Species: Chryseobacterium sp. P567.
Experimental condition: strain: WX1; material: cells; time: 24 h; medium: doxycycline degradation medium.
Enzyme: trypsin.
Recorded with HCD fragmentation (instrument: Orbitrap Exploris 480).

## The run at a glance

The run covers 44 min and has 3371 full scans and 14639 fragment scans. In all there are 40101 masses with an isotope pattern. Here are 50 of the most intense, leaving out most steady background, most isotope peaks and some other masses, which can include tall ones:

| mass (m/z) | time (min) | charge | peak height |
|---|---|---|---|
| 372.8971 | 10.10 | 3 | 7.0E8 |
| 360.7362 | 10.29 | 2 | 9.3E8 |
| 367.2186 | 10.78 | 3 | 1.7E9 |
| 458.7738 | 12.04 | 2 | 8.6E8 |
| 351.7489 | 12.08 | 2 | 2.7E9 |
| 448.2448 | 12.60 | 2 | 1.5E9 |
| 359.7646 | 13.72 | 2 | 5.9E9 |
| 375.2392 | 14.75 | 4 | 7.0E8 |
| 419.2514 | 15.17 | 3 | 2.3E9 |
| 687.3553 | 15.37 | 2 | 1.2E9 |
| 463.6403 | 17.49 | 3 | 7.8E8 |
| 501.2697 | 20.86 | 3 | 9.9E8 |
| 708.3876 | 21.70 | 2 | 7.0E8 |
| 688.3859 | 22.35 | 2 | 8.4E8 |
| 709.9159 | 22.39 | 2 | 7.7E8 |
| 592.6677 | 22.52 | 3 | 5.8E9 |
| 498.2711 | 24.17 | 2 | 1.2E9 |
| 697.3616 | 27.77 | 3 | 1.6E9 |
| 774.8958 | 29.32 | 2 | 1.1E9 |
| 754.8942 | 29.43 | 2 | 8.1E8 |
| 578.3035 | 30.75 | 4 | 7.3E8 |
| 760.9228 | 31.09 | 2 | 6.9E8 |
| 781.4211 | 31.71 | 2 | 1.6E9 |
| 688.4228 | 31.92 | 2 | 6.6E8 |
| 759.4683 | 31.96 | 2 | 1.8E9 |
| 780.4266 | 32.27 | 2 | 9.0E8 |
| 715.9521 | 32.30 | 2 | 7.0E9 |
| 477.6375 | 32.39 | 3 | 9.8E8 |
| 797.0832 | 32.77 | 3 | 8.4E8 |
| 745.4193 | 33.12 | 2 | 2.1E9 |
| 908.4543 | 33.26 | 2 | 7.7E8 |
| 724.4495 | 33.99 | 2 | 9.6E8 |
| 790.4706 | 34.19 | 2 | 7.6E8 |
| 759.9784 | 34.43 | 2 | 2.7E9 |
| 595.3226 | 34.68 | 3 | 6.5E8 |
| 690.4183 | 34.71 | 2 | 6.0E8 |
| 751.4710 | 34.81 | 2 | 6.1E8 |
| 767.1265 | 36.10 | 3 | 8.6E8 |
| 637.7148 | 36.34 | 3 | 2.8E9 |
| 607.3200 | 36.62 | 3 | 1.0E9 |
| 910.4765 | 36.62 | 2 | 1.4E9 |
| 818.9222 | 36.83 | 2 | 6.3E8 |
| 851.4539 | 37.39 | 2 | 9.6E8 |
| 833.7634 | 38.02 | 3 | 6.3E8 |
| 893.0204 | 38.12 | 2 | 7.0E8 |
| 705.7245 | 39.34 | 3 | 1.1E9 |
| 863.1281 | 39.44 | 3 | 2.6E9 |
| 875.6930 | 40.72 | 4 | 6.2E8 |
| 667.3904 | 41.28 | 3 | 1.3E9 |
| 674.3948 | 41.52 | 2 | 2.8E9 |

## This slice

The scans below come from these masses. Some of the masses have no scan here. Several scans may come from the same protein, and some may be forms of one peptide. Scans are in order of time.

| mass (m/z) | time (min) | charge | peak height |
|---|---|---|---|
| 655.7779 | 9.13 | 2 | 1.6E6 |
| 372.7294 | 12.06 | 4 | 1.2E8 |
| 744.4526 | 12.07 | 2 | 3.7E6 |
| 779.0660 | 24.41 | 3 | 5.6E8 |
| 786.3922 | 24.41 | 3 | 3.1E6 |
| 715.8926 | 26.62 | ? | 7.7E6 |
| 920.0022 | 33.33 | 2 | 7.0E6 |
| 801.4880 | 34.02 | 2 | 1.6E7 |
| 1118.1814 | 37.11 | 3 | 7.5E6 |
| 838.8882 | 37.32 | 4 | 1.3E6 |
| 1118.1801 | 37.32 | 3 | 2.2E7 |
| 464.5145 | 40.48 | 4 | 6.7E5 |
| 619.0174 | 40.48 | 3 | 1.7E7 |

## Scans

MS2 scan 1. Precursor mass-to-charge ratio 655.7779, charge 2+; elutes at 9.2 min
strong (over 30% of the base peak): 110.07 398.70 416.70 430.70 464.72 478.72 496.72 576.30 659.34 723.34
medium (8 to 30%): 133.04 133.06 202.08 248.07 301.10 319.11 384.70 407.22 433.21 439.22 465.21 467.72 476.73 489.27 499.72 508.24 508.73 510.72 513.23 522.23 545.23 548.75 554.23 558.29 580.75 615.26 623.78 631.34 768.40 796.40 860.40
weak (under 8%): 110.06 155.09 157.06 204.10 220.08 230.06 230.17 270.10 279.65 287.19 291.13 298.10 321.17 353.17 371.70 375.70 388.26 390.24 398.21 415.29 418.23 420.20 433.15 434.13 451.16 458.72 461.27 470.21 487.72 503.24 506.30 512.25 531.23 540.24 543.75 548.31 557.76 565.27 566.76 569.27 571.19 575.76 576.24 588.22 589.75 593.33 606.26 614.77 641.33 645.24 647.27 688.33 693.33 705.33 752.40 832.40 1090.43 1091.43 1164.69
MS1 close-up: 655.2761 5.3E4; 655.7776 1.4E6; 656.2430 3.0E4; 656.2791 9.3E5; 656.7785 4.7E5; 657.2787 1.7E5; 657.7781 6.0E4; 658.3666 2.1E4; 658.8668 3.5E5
Annotated peaks: imm. H at 110.07, b(5)-CH4SO at 659.34, b(5) at 723.34, b(4) at 576.30, b(6) 2+ at 430.70, b(6)-CH4SO at 796.40, b(7) 2+ at 510.72, b(8)-H2O 2+ at 545.23, imm. C(cam) at 133.04, prec-CH4SO 2+ at 623.78, b(3) at 489.27, b(6) at 860.40, int. C[+57.0215]SA at 319.11, b(8) 2+ at 554.23, int. C[+57.0215]SA-H2O at 301.10, y(1) at 133.06, b(9)-H2O 2+ at 580.75, b(4)-H2O at 558.29, y(4) at 451.16, b(2) at 418.23, y(5) at 588.22, prec-NH3 2+ at 647.27, a(6) at 832.40, a(4) at 548.31, cleaved tag at 230.17, b(5)-H2O at 705.33, y(2) at 204.10, y(5)-NH3 at 571.19, a(2) at 390.24, y(4)-NH3 at 434.13, b(1) at 287.19, y(3) at 291.13, b(9) 2+ at 589.75, a(3) at 461.27, y(4)-H2O at 433.15
Potential peptides:
* [+229.1629]-GMASM[+15.9949]HC[+57.0215]SAN: confident, 99%
Protein: Phosphoenolpyruvate carboxykinase (ATP) (pckA, A0A411DR61, Chryseobacterium indologenes)

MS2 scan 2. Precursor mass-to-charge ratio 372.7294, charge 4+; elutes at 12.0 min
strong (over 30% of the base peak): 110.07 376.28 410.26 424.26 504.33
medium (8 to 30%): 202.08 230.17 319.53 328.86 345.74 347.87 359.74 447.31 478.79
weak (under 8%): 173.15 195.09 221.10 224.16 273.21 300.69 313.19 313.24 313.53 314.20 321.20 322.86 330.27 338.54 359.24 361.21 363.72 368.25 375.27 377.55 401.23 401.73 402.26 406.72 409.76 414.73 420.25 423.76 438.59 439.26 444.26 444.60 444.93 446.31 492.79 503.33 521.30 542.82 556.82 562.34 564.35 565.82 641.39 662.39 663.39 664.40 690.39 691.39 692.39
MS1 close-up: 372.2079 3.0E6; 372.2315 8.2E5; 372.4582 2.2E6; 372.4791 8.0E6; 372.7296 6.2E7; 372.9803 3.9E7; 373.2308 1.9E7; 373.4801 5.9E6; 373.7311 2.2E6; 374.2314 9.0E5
Annotated peaks: b(3) 2+ at 424.26, imm. H at 110.07, y(3) at 504.33, y(1) at 376.28, y(2) at 447.31, b(4) 3+ at 328.86, b(2) 2+ at 359.74, cleaved tag at 230.17, b(5) 3+ at 347.87, b(4) 2+ at 492.79, b(5) 2+ at 521.30, y(4) 2+ at 321.20, y(2) 2+ at 224.16, b(1) at 361.21, y(4) at 641.39, int. HG at 195.09, b(6) 2+ at 556.82, y(6) 2+ at 564.35
Potential peptides:
* [+229.1629]-MK[+229.1629]EHGAK[+229.1629]: confident, 99%
Protein: Phosphoenolpyruvate carboxykinase (ATP) (pckA, A0A411DR61, Chryseobacterium indologenes)

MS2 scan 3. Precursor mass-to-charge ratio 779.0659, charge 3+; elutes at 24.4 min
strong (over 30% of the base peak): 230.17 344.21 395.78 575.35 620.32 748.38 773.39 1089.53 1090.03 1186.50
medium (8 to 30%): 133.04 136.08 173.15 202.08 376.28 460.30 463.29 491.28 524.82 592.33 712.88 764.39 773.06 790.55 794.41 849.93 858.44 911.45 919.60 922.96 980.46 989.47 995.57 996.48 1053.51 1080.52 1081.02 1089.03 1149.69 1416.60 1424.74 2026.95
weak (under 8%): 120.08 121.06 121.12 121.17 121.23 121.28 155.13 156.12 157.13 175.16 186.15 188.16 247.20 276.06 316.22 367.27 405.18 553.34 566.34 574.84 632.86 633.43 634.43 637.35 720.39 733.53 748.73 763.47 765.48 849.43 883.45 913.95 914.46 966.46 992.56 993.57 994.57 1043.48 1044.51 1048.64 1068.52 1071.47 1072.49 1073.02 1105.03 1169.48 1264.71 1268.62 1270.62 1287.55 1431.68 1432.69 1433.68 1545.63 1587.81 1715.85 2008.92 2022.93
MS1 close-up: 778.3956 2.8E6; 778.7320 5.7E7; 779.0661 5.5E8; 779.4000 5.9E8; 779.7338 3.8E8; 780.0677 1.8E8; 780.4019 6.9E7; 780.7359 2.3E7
Annotated peaks: y(6) 2+ at 575.35, cleaved tag at 230.17, prec-NH3 3+ at 773.39, b(7) at 1186.50, b(4) at 748.38, b(3) at 620.32, b(1) at 344.21, y(3) 2+ at 395.78, y(1) at 376.28, y(4) 2+ at 460.30, b(5) at 911.45, prec-H2O 3+ at 773.06, b(2) at 491.28, y(12) 2+ at 996.48, y(3) at 790.55, y(9) 2+ at 794.41, y(11) 2+ at 922.96, imm. Y at 136.08, y(4) at 919.60, y(10) 2+ at 858.44, a(2) at 463.29, y(8) 2+ at 712.88, y(6) at 1149.69, imm. C(cam) at 133.04, y(10)-NH3 2+ at 849.93, b(12) 2+ at 980.46, b(9) at 1416.60, y(5) 2+ at 524.82, a(3) at 592.33, y(8) at 1424.74, b(10) at 1545.63, y(5) at 1048.64, y(7) at 1264.71, a(1) at 316.22, a(5) at 883.45, y(9) at 1587.81, a(4) at 720.39, b(6) at 1071.47, b(8) at 1287.55, y(7) 2+ at 632.86, b(7)-NH3 at 1169.48, y(6)-H2O 2+ at 566.34, int. C[+57.0215]D at 276.06, y(11)-H2O 2+ iso1 at 914.46, y(2) at 733.53, y(11)-H2O 2+ at 913.95, y(2) 2+ at 367.27, y(10)-H2O 2+ at 849.43, imm. F at 120.08, int. FEQ at 405.18, y(10) at 1715.85, a(6) at 1043.48
Potential peptides:
* [+229.1629]-NFEQYC[+57.0215]DTEEGK[+229.1629]K[+229.1629]: confident, 99%
Protein: Phosphoenolpyruvate carboxykinase (ATP) (pckA, A0A411DR61, Chryseobacterium indologenes)

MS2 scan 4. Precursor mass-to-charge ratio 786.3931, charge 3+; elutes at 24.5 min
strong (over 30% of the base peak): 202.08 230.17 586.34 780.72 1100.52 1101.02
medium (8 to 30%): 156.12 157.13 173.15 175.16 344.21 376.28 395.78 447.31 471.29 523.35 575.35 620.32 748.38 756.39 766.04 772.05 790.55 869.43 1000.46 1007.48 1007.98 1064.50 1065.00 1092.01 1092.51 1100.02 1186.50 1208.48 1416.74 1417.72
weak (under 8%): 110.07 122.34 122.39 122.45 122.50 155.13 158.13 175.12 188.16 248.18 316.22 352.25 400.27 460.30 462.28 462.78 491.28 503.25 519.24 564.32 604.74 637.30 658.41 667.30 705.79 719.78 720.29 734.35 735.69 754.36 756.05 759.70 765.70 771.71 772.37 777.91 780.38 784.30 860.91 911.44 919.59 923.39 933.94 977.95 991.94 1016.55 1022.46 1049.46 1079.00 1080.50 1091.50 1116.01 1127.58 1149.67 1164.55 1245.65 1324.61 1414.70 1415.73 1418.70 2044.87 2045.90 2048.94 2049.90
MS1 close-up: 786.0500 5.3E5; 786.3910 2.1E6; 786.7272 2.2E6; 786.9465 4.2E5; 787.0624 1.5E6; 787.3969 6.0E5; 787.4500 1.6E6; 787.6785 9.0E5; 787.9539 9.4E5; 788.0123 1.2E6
Compared with scan 3, this peptide measures about 21.98 Da heavier. The peaks in common include scan 3's b(5), y(1), y(3), y(3) 2+, y(4), y(4) 2+, y(6) and y(6) 2+. Moved by the same mass, divided by the ion's charge: scan 3's b(7) to 1208.48, y(10) 2+ to 869.43, y(11) 2+ to 933.94, y(12) 2+ to 1007.48.
Annotated peaks: cleaved tag at 230.17, prec-NH3 3+ at 780.72, y(1) at 376.28, b(3) at 620.32, y(6) 2+ at 575.35, b(1) at 344.21, y(12) 2+ iso1 at 1007.98, y(3) at 790.55, y(10) 2+ at 869.43, b(4) at 748.38, b(7) at 1208.48, y(12) 2+ at 1007.48, y(3) 2+ at 395.78, prec-H2O 3+ at 780.38, y(6) at 1149.67, b(2) at 491.28, a(1) at 316.22, y(11) 2+ at 933.94, y(4) at 919.59, b(5) at 911.44, y(10)-NH3 2+ at 860.91, y(4) 2+ at 460.30
Potential peptides:
* [+229.1629]-NFEQYC[+57.0215]DTEEGK[+229.1629]K[+229.1629] with a sodium ion in place of a proton (+21.982 Da); the site is not settled: probable, 90%
Protein: Phosphoenolpyruvate carboxykinase (ATP) (pckA, A0A411DR61, Chryseobacterium indologenes)

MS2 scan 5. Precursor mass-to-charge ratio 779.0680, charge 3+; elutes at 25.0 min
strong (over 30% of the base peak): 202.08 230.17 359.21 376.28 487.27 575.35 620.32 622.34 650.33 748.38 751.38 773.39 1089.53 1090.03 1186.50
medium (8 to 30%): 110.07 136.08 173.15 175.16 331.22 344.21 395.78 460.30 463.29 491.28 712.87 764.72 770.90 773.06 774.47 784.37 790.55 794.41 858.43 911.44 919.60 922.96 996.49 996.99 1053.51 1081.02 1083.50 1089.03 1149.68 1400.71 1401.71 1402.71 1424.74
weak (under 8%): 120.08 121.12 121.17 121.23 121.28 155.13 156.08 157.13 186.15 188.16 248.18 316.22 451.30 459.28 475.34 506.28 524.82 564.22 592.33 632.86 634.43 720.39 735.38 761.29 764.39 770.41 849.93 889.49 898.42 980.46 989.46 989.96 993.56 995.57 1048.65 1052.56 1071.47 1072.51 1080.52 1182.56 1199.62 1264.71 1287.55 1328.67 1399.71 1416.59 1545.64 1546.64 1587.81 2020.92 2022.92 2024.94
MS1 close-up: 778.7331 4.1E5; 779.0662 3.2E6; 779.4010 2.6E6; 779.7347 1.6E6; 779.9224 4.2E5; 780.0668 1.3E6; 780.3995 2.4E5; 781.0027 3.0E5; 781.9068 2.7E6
The same precursor as scan 3. Recurring here: scan 3's y(7) 2+, y(8), y(8) 2+, y(9), y(9) 2+, y(10) 2+, y(11) 2+ and y(12) 2+.
Annotated peaks: cleaved tag at 230.17, y(6) 2+ at 575.35, prec-NH3 3+ at 773.39, y(1) at 376.28, b(7) at 1186.50, b(3) at 620.32, b(4) at 748.38, y(3) 2+ at 395.78, b(1) at 344.21, y(4) 2+ at 460.30, b(5) at 911.44, y(12) 2+ iso1 at 996.99, y(3) at 790.55, b(2) at 491.28, imm. Y at 136.08, y(12) 2+ at 996.49, y(4) at 919.60, prec-H2O 3+ at 773.06, y(10) 2+ at 858.43, a(2) at 463.29, y(6) at 1149.68, y(9) 2+ at 794.41, y(11) 2+ at 922.96, y(8) 2+ at 712.87, y(8) at 1424.74, y(10)-NH3 2+ at 849.93, y(5) at 1048.65, b(12) 2+ at 980.46, a(3) at 592.33, b(6) at 1071.47, a(1) at 316.22, y(7) 2+ at 632.86, b(10) iso1 at 1546.64, imm. F at 120.08, y(7) at 1264.71, b(9) at 1416.59, y(9) at 1587.81, b(10) at 1545.64, a(4) at 720.39, y(5) 2+ at 524.82, y(4)-H2O 2+ at 451.30, b(8) at 1287.55
Potential peptides:
* [+229.1629]-NFEQYC[+57.0215]DTEEGK[+229.1629]K[+229.1629]: confident, 99%
Protein: Phosphoenolpyruvate carboxykinase (ATP) (pckA, A0A411DR61, Chryseobacterium indologenes)

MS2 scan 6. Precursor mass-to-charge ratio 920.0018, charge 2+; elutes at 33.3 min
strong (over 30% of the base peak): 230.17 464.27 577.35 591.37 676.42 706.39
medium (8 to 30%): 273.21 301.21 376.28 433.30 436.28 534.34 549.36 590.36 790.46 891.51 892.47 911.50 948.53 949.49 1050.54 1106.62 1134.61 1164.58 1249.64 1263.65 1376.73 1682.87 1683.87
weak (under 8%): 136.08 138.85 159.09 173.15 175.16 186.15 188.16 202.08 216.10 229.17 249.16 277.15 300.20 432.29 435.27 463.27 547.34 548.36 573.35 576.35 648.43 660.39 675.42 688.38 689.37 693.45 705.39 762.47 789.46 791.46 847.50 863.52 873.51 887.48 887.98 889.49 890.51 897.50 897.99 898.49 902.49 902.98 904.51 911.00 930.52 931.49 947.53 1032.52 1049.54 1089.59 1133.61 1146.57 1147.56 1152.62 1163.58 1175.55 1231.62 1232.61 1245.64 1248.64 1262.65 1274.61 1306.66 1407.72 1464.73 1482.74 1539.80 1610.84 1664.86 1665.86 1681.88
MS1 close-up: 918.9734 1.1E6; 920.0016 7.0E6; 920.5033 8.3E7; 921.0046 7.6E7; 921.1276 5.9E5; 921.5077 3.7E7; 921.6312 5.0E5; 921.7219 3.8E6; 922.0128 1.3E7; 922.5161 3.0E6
Annotated peaks: y(4) at 591.37, b(3) at 577.35, b(2) at 464.27, cleaved tag at 230.17, b(4) at 676.42, b(1) at 301.21, b(5) at 790.46, b(7) at 948.53, prec-NH3 2+ at 911.50, a(1) at 273.21, y(2) at 433.30, b(6) at 891.51, a(3) at 549.36, b(8) at 1134.61, a(2) at 436.28, a(8) at 1106.62, y(1) at 376.28, y(3) at 534.34, a(4) at 648.43, a(6) at 863.52, y(11) 2+ at 688.38, a(5) at 762.47, b(7)-H2O at 930.52, y(4)-H2O at 573.35, y(9)-NH3 at 1146.57, prec-H2O 2+ at 911.00, y(8)-NH3 at 1032.52, int. YL at 277.15, b(9)-NH3 at 1231.62, imm. Y at 136.08, imm. W at 159.09, y(10)-NH3 at 1245.64, int. NT at 216.10, int. YL-CO at 249.16, b(6)-H2O at 873.51
Potential peptides:
* [+229.1629]-AYLVNTGWNGTGK[+229.1629]: probable, 90%
Protein: Phosphoenolpyruvate carboxykinase (ATP) (pckA, A0A411DR61, Chryseobacterium indologenes)

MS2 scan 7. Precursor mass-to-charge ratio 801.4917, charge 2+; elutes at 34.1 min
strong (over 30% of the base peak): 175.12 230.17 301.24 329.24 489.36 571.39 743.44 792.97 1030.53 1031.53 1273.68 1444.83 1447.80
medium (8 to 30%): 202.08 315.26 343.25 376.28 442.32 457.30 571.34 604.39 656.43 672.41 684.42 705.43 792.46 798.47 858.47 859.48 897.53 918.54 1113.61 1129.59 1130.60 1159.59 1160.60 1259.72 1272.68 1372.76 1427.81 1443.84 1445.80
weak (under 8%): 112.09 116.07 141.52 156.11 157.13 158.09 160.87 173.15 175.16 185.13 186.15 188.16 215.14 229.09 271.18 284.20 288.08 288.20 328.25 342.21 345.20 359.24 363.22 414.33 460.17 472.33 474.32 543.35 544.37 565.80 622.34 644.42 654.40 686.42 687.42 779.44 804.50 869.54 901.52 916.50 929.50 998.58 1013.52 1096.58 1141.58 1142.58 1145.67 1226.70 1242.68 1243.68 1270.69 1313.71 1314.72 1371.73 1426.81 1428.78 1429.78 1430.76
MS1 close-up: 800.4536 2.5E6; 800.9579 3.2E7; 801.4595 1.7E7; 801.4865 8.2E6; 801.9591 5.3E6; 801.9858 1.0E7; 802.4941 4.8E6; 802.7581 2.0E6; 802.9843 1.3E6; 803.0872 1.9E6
Annotated peaks: cleaved tag at 230.17, y(2) at 489.36, prec-NH3 2+ at 792.97, b(8) at 1113.61, y(1) at 376.28, y(6) at 918.54, b(1) at 343.25, b(5) at 798.47, y(4) at 705.43, b(4) at 684.42, b(3) at 571.34, a(1) at 315.26, b(6) at 897.53, a(4) at 656.43, y(9) at 1259.72, b(2) at 457.30, y(3) at 604.39, y(9)-NH3 iso1 at 1243.68, b(9) at 1226.70, y(5) at 804.50, b(8)-NH3 at 1096.58, y(9)-NH3 at 1242.68, b(7) at 998.58, y(8) at 1145.67, a(3) at 543.35, a(6) at 869.54, y(6)-NH3 at 901.52, y(4)-H2O at 687.42
Potential peptides:
* [+229.1629]-LNNINVTDIK[+229.1629]: probable, 90%
Protein: Xylanase (EU348_21555, A0A411DTA3, Chryseobacterium indologenes)

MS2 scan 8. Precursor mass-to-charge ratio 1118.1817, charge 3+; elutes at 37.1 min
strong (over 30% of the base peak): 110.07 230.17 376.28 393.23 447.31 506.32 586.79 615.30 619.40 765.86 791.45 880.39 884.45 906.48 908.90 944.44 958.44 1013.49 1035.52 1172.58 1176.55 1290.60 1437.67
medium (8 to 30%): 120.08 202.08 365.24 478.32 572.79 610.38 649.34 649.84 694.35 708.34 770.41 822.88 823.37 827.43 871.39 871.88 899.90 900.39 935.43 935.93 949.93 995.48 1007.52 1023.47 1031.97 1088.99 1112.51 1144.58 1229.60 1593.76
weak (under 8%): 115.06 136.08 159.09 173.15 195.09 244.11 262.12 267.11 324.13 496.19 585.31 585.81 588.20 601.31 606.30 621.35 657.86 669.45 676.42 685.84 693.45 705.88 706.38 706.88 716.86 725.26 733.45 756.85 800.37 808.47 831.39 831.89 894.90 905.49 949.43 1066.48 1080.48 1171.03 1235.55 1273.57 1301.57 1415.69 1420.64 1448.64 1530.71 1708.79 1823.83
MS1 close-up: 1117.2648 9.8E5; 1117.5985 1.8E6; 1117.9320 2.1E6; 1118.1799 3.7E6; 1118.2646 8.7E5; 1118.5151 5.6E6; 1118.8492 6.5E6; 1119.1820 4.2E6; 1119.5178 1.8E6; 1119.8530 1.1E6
Annotated peaks: y(6) at 884.45, imm. H at 110.07, b(7) at 1035.52, b(14) 2+ at 908.90, b(6) at 906.48, b(9) 2+ at 615.30, y(7) at 1013.49, y(1) at 376.28, cleaved tag at 230.17, b(11) 2+ at 765.86, b(13) 2+ at 880.39, y(10) at 1437.67, b(2) at 506.32, y(2) at 447.31, y(8) at 1176.55, b(8) 2+ at 586.79, b(8) at 1172.58, b(5) at 791.45, b(1) at 393.23, y(9) at 1290.60, b(3) at 619.40, b(15) 2+ at 958.44, y(3) at 610.38, y(5) at 827.43, b(12) 2+ iso1 at 823.37, y(4) at 770.41, b(12) 2+ at 822.88, b(14)-NH3 2+ at 900.39, b(10) 2+ at 708.34, b(17) 2+ at 1088.99, b(9) at 1229.60, a(7) at 1007.52, y(12) at 1593.76, b(13)-NH3 2+ at 871.88, a(8) at 1144.58, b(16) 2+ at 1031.97, b(15)-NH3 2+ at 949.93, y(7)-H2O at 995.48, a(1) at 365.24, b(14)-H2O 2+ at 899.90, prec-NH3 3+ at 1112.51, a(2) at 478.32, b(13)-H2O 2+ at 871.39, imm. F at 120.08, b(11) at 1530.71, imm. W at 159.09, b(15)-H2O 2+ at 949.43, b(17)-NH3 2+ at 1080.48, b(4) at 676.42, int. FN at 262.12, int. HGWD at 496.19, int. HG at 195.09, y(9)-NH3 at 1273.57, int. EH at 267.11, imm. Y at 136.08, b(11)-H2O 2+ at 756.85, int. GW at 244.11, b(9)-H2O 2+ at 606.30, y(13) at 1708.79, y(10)-NH3 at 1420.64, b(10) at 1415.69, int. EHG at 324.13
Potential peptides:
* [+229.1629]-YLIGDDEHGWDNN[+0.9840]GVFNYEGGC[+57.0215]YAK[+229.1629]: confident, 98%
Protein: Phosphoenolpyruvate carboxykinase (ATP) (pckA, A0A411DR61, Chryseobacterium indologenes)

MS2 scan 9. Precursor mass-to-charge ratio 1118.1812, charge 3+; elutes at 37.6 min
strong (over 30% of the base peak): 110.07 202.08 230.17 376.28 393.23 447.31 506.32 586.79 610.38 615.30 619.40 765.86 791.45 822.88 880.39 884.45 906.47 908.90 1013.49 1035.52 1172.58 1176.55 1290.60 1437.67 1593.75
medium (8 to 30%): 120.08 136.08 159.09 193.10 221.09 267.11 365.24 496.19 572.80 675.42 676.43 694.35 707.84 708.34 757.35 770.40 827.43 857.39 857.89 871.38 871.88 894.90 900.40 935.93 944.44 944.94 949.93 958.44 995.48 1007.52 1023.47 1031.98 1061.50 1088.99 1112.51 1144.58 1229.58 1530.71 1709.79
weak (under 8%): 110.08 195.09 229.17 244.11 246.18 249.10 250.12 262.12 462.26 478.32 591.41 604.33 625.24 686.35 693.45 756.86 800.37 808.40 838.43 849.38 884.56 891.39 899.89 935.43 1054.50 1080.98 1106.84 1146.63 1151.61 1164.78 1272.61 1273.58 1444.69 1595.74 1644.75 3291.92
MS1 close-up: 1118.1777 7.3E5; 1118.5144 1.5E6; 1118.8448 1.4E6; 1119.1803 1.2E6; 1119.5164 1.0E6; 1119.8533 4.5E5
Same precursor as scan 8. Recurring here: scan 8's y(4), y(5), y(6), y(7), y(8), y(9), y(10) and y(12).
Annotated peaks: y(6) at 884.45, imm. H at 110.07, b(7) at 1035.52, y(1) at 376.28, b(6) at 906.47, b(9) 2+ at 615.30, b(11) 2+ at 765.86, cleaved tag at 230.17, y(7) at 1013.49, b(8) 2+ at 586.79, b(13) 2+ at 880.39, b(2) at 506.32, y(2) at 447.31, b(1) at 393.23, b(5) at 791.45, y(9) at 1290.60, y(10) at 1437.67, b(3) at 619.40, b(8) at 1172.58, y(8) at 1176.55, b(14) 2+ at 908.90, b(12) 2+ at 822.88, y(3) at 610.38, y(12) at 1593.75, y(5) at 827.43, y(4) at 770.40, b(4) at 676.43, b(13)-NH3 2+ at 871.88, b(15) 2+ at 958.44, b(10) 2+ at 708.34, a(7) at 1007.52, imm. Y at 136.08, a(8) at 1144.58, b(15)-NH3 2+ at 949.93, y(7)-H2O at 995.48, prec-NH3 3+ at 1112.51, a(1) at 365.24, b(13)-H2O 2+ at 871.38, imm. F at 120.08, b(17) 2+ at 1088.99, imm. W at 159.09, b(11) at 1530.71, b(14)-NH3 2+ at 900.40, int. EH at 267.11, b(16) 2+ at 1031.98, b(11)-H2O 2+ iso1 at 757.35, int. HGWD at 496.19, a(2) at 478.32, a(3) at 591.41, int. HG at 195.09, int. EH-H2O at 249.10, int. FN at 262.12, int. GW at 244.11, b(14)-H2O 2+ at 899.89, y(9)-NH3 at 1273.58, b(12) at 1644.75, b(11)-H2O 2+ at 756.86
Potential peptides:
* [+229.1629]-YLIGDDEHGWDNN[+0.9840]GVFNYEGGC[+57.0215]YAK[+229.1629]: confident, 99%
Protein: Phosphoenolpyruvate carboxykinase (ATP) (pckA, A0A411DR61, Chryseobacterium indologenes)

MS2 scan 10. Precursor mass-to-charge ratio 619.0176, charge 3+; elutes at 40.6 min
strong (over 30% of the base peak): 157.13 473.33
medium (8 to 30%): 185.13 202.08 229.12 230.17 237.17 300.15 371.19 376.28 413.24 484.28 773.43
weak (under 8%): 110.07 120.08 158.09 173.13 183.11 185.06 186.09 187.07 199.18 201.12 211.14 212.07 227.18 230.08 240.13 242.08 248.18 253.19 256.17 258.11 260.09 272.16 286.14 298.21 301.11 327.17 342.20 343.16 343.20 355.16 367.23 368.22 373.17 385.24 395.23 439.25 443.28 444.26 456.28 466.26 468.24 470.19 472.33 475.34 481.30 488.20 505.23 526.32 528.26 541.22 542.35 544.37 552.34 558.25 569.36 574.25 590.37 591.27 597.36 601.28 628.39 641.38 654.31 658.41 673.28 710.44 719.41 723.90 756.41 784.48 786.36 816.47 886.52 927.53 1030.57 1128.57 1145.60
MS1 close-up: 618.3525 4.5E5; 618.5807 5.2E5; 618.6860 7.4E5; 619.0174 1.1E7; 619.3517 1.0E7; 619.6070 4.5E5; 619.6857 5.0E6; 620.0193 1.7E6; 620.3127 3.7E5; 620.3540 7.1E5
Annotated peaks: y(2) at 473.33, a(2) at 157.13, y(1) at 376.28, y(2) 2+ at 237.17, int. IDA at 300.15, b(5) at 484.28, b(2) at 185.13, cleaved tag at 230.17, b(4) at 413.24, y(5) at 773.43, int. ID at 229.12, y(3) at 544.37, y(4) at 658.41, b(6) at 597.36, int. DN at 230.08, y(5)-NH3 at 756.41, int. IDGS at 373.17, a(5) at 456.28, int. DGS at 260.09, int. II-CO at 199.18, b(3) at 298.21, a(4) at 385.24, int. SI at 201.12, int. IID at 342.20, int. NA-CO at 158.09, int. DA at 187.07, y(9) at 1145.60, int. DGS-H2O at 242.08, y(6) at 886.52, y(4)-NH3 at 641.38, int. DNA at 301.11, int. SI-CO at 173.13, y(8) at 1030.57, int. II at 227.18, a(6) at 569.36, b(4)-H2O at 395.23, int. NA at 186.09, b(7) at 710.44, y(9)-NH3 at 1128.57, int. IDN at 343.16, int. SI-H2O at 183.11, int. IDG at 286.14, b(5)-H2O at 466.26
Potential peptides:
* AIIDAIIDGSIDNAPK[+229.1629]: confident, 99%
Protein: a variant or close relative of Phosphoenolpyruvate carboxykinase (ATP) (pckA, A0A411DR61, Chryseobacterium indologenes)

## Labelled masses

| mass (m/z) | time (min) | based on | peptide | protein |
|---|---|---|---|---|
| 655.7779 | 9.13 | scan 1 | [+229.1629]-GMASM[+15.9949]HC[+57.0215]SAN | pckA |
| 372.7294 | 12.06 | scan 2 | [+229.1629]-MK[+229.1629]EHGAK[+229.1629] | pckA |
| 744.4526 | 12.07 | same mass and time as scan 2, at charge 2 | [+229.1629]-MK[+229.1629]EHGAK[+229.1629] | pckA |
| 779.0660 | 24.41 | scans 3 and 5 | [+229.1629]-NFEQYC[+57.0215]DTEEGK[+229.1629]K[+229.1629] | pckA |
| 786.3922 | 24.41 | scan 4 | [+229.1629]-NFEQYC[+57.0215]DTEEGK[+229.1629]K[+229.1629] plus a sodium ion in place of a proton (+21.982 Da), site not determined | pckA |
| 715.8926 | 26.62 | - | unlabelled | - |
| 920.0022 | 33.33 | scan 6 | [+229.1629]-AYLVNTGWNGTGK[+229.1629] | pckA |
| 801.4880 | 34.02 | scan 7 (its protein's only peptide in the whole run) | [+229.1629]-LNNINVTDIK[+229.1629] | Xylanase (A0A411DTA3) (rests on one peptide) |
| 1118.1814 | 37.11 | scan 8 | [+229.1629]-YLIGDDEHGWDNN[+0.9840]GVFNYEGGC[+57.0215]YAK[+229.1629] | pckA |
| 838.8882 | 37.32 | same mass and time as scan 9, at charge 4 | [+229.1629]-YLIGDDEHGWDNN[+0.9840]GVFNYEGGC[+57.0215]YAK[+229.1629] | pckA |
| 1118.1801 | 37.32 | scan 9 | [+229.1629]-YLIGDDEHGWDNN[+0.9840]GVFNYEGGC[+57.0215]YAK[+229.1629] | pckA |
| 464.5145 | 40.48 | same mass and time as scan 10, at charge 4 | AIIDAIIDGSIDNAPK[+229.1629] | a variant or close relative of pckA |
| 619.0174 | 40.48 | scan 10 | AIIDAIIDGSIDNAPK[+229.1629] | a variant or close relative of pckA |

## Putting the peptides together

- Scans 1, 2, 3, 4, 5, 6, 8, 9 and 10: 6 peptides of Phosphoenolpyruvate carboxykinase (ATP) (pckA, A0A411DR61, Chryseobacterium indologenes) or of its close relatives.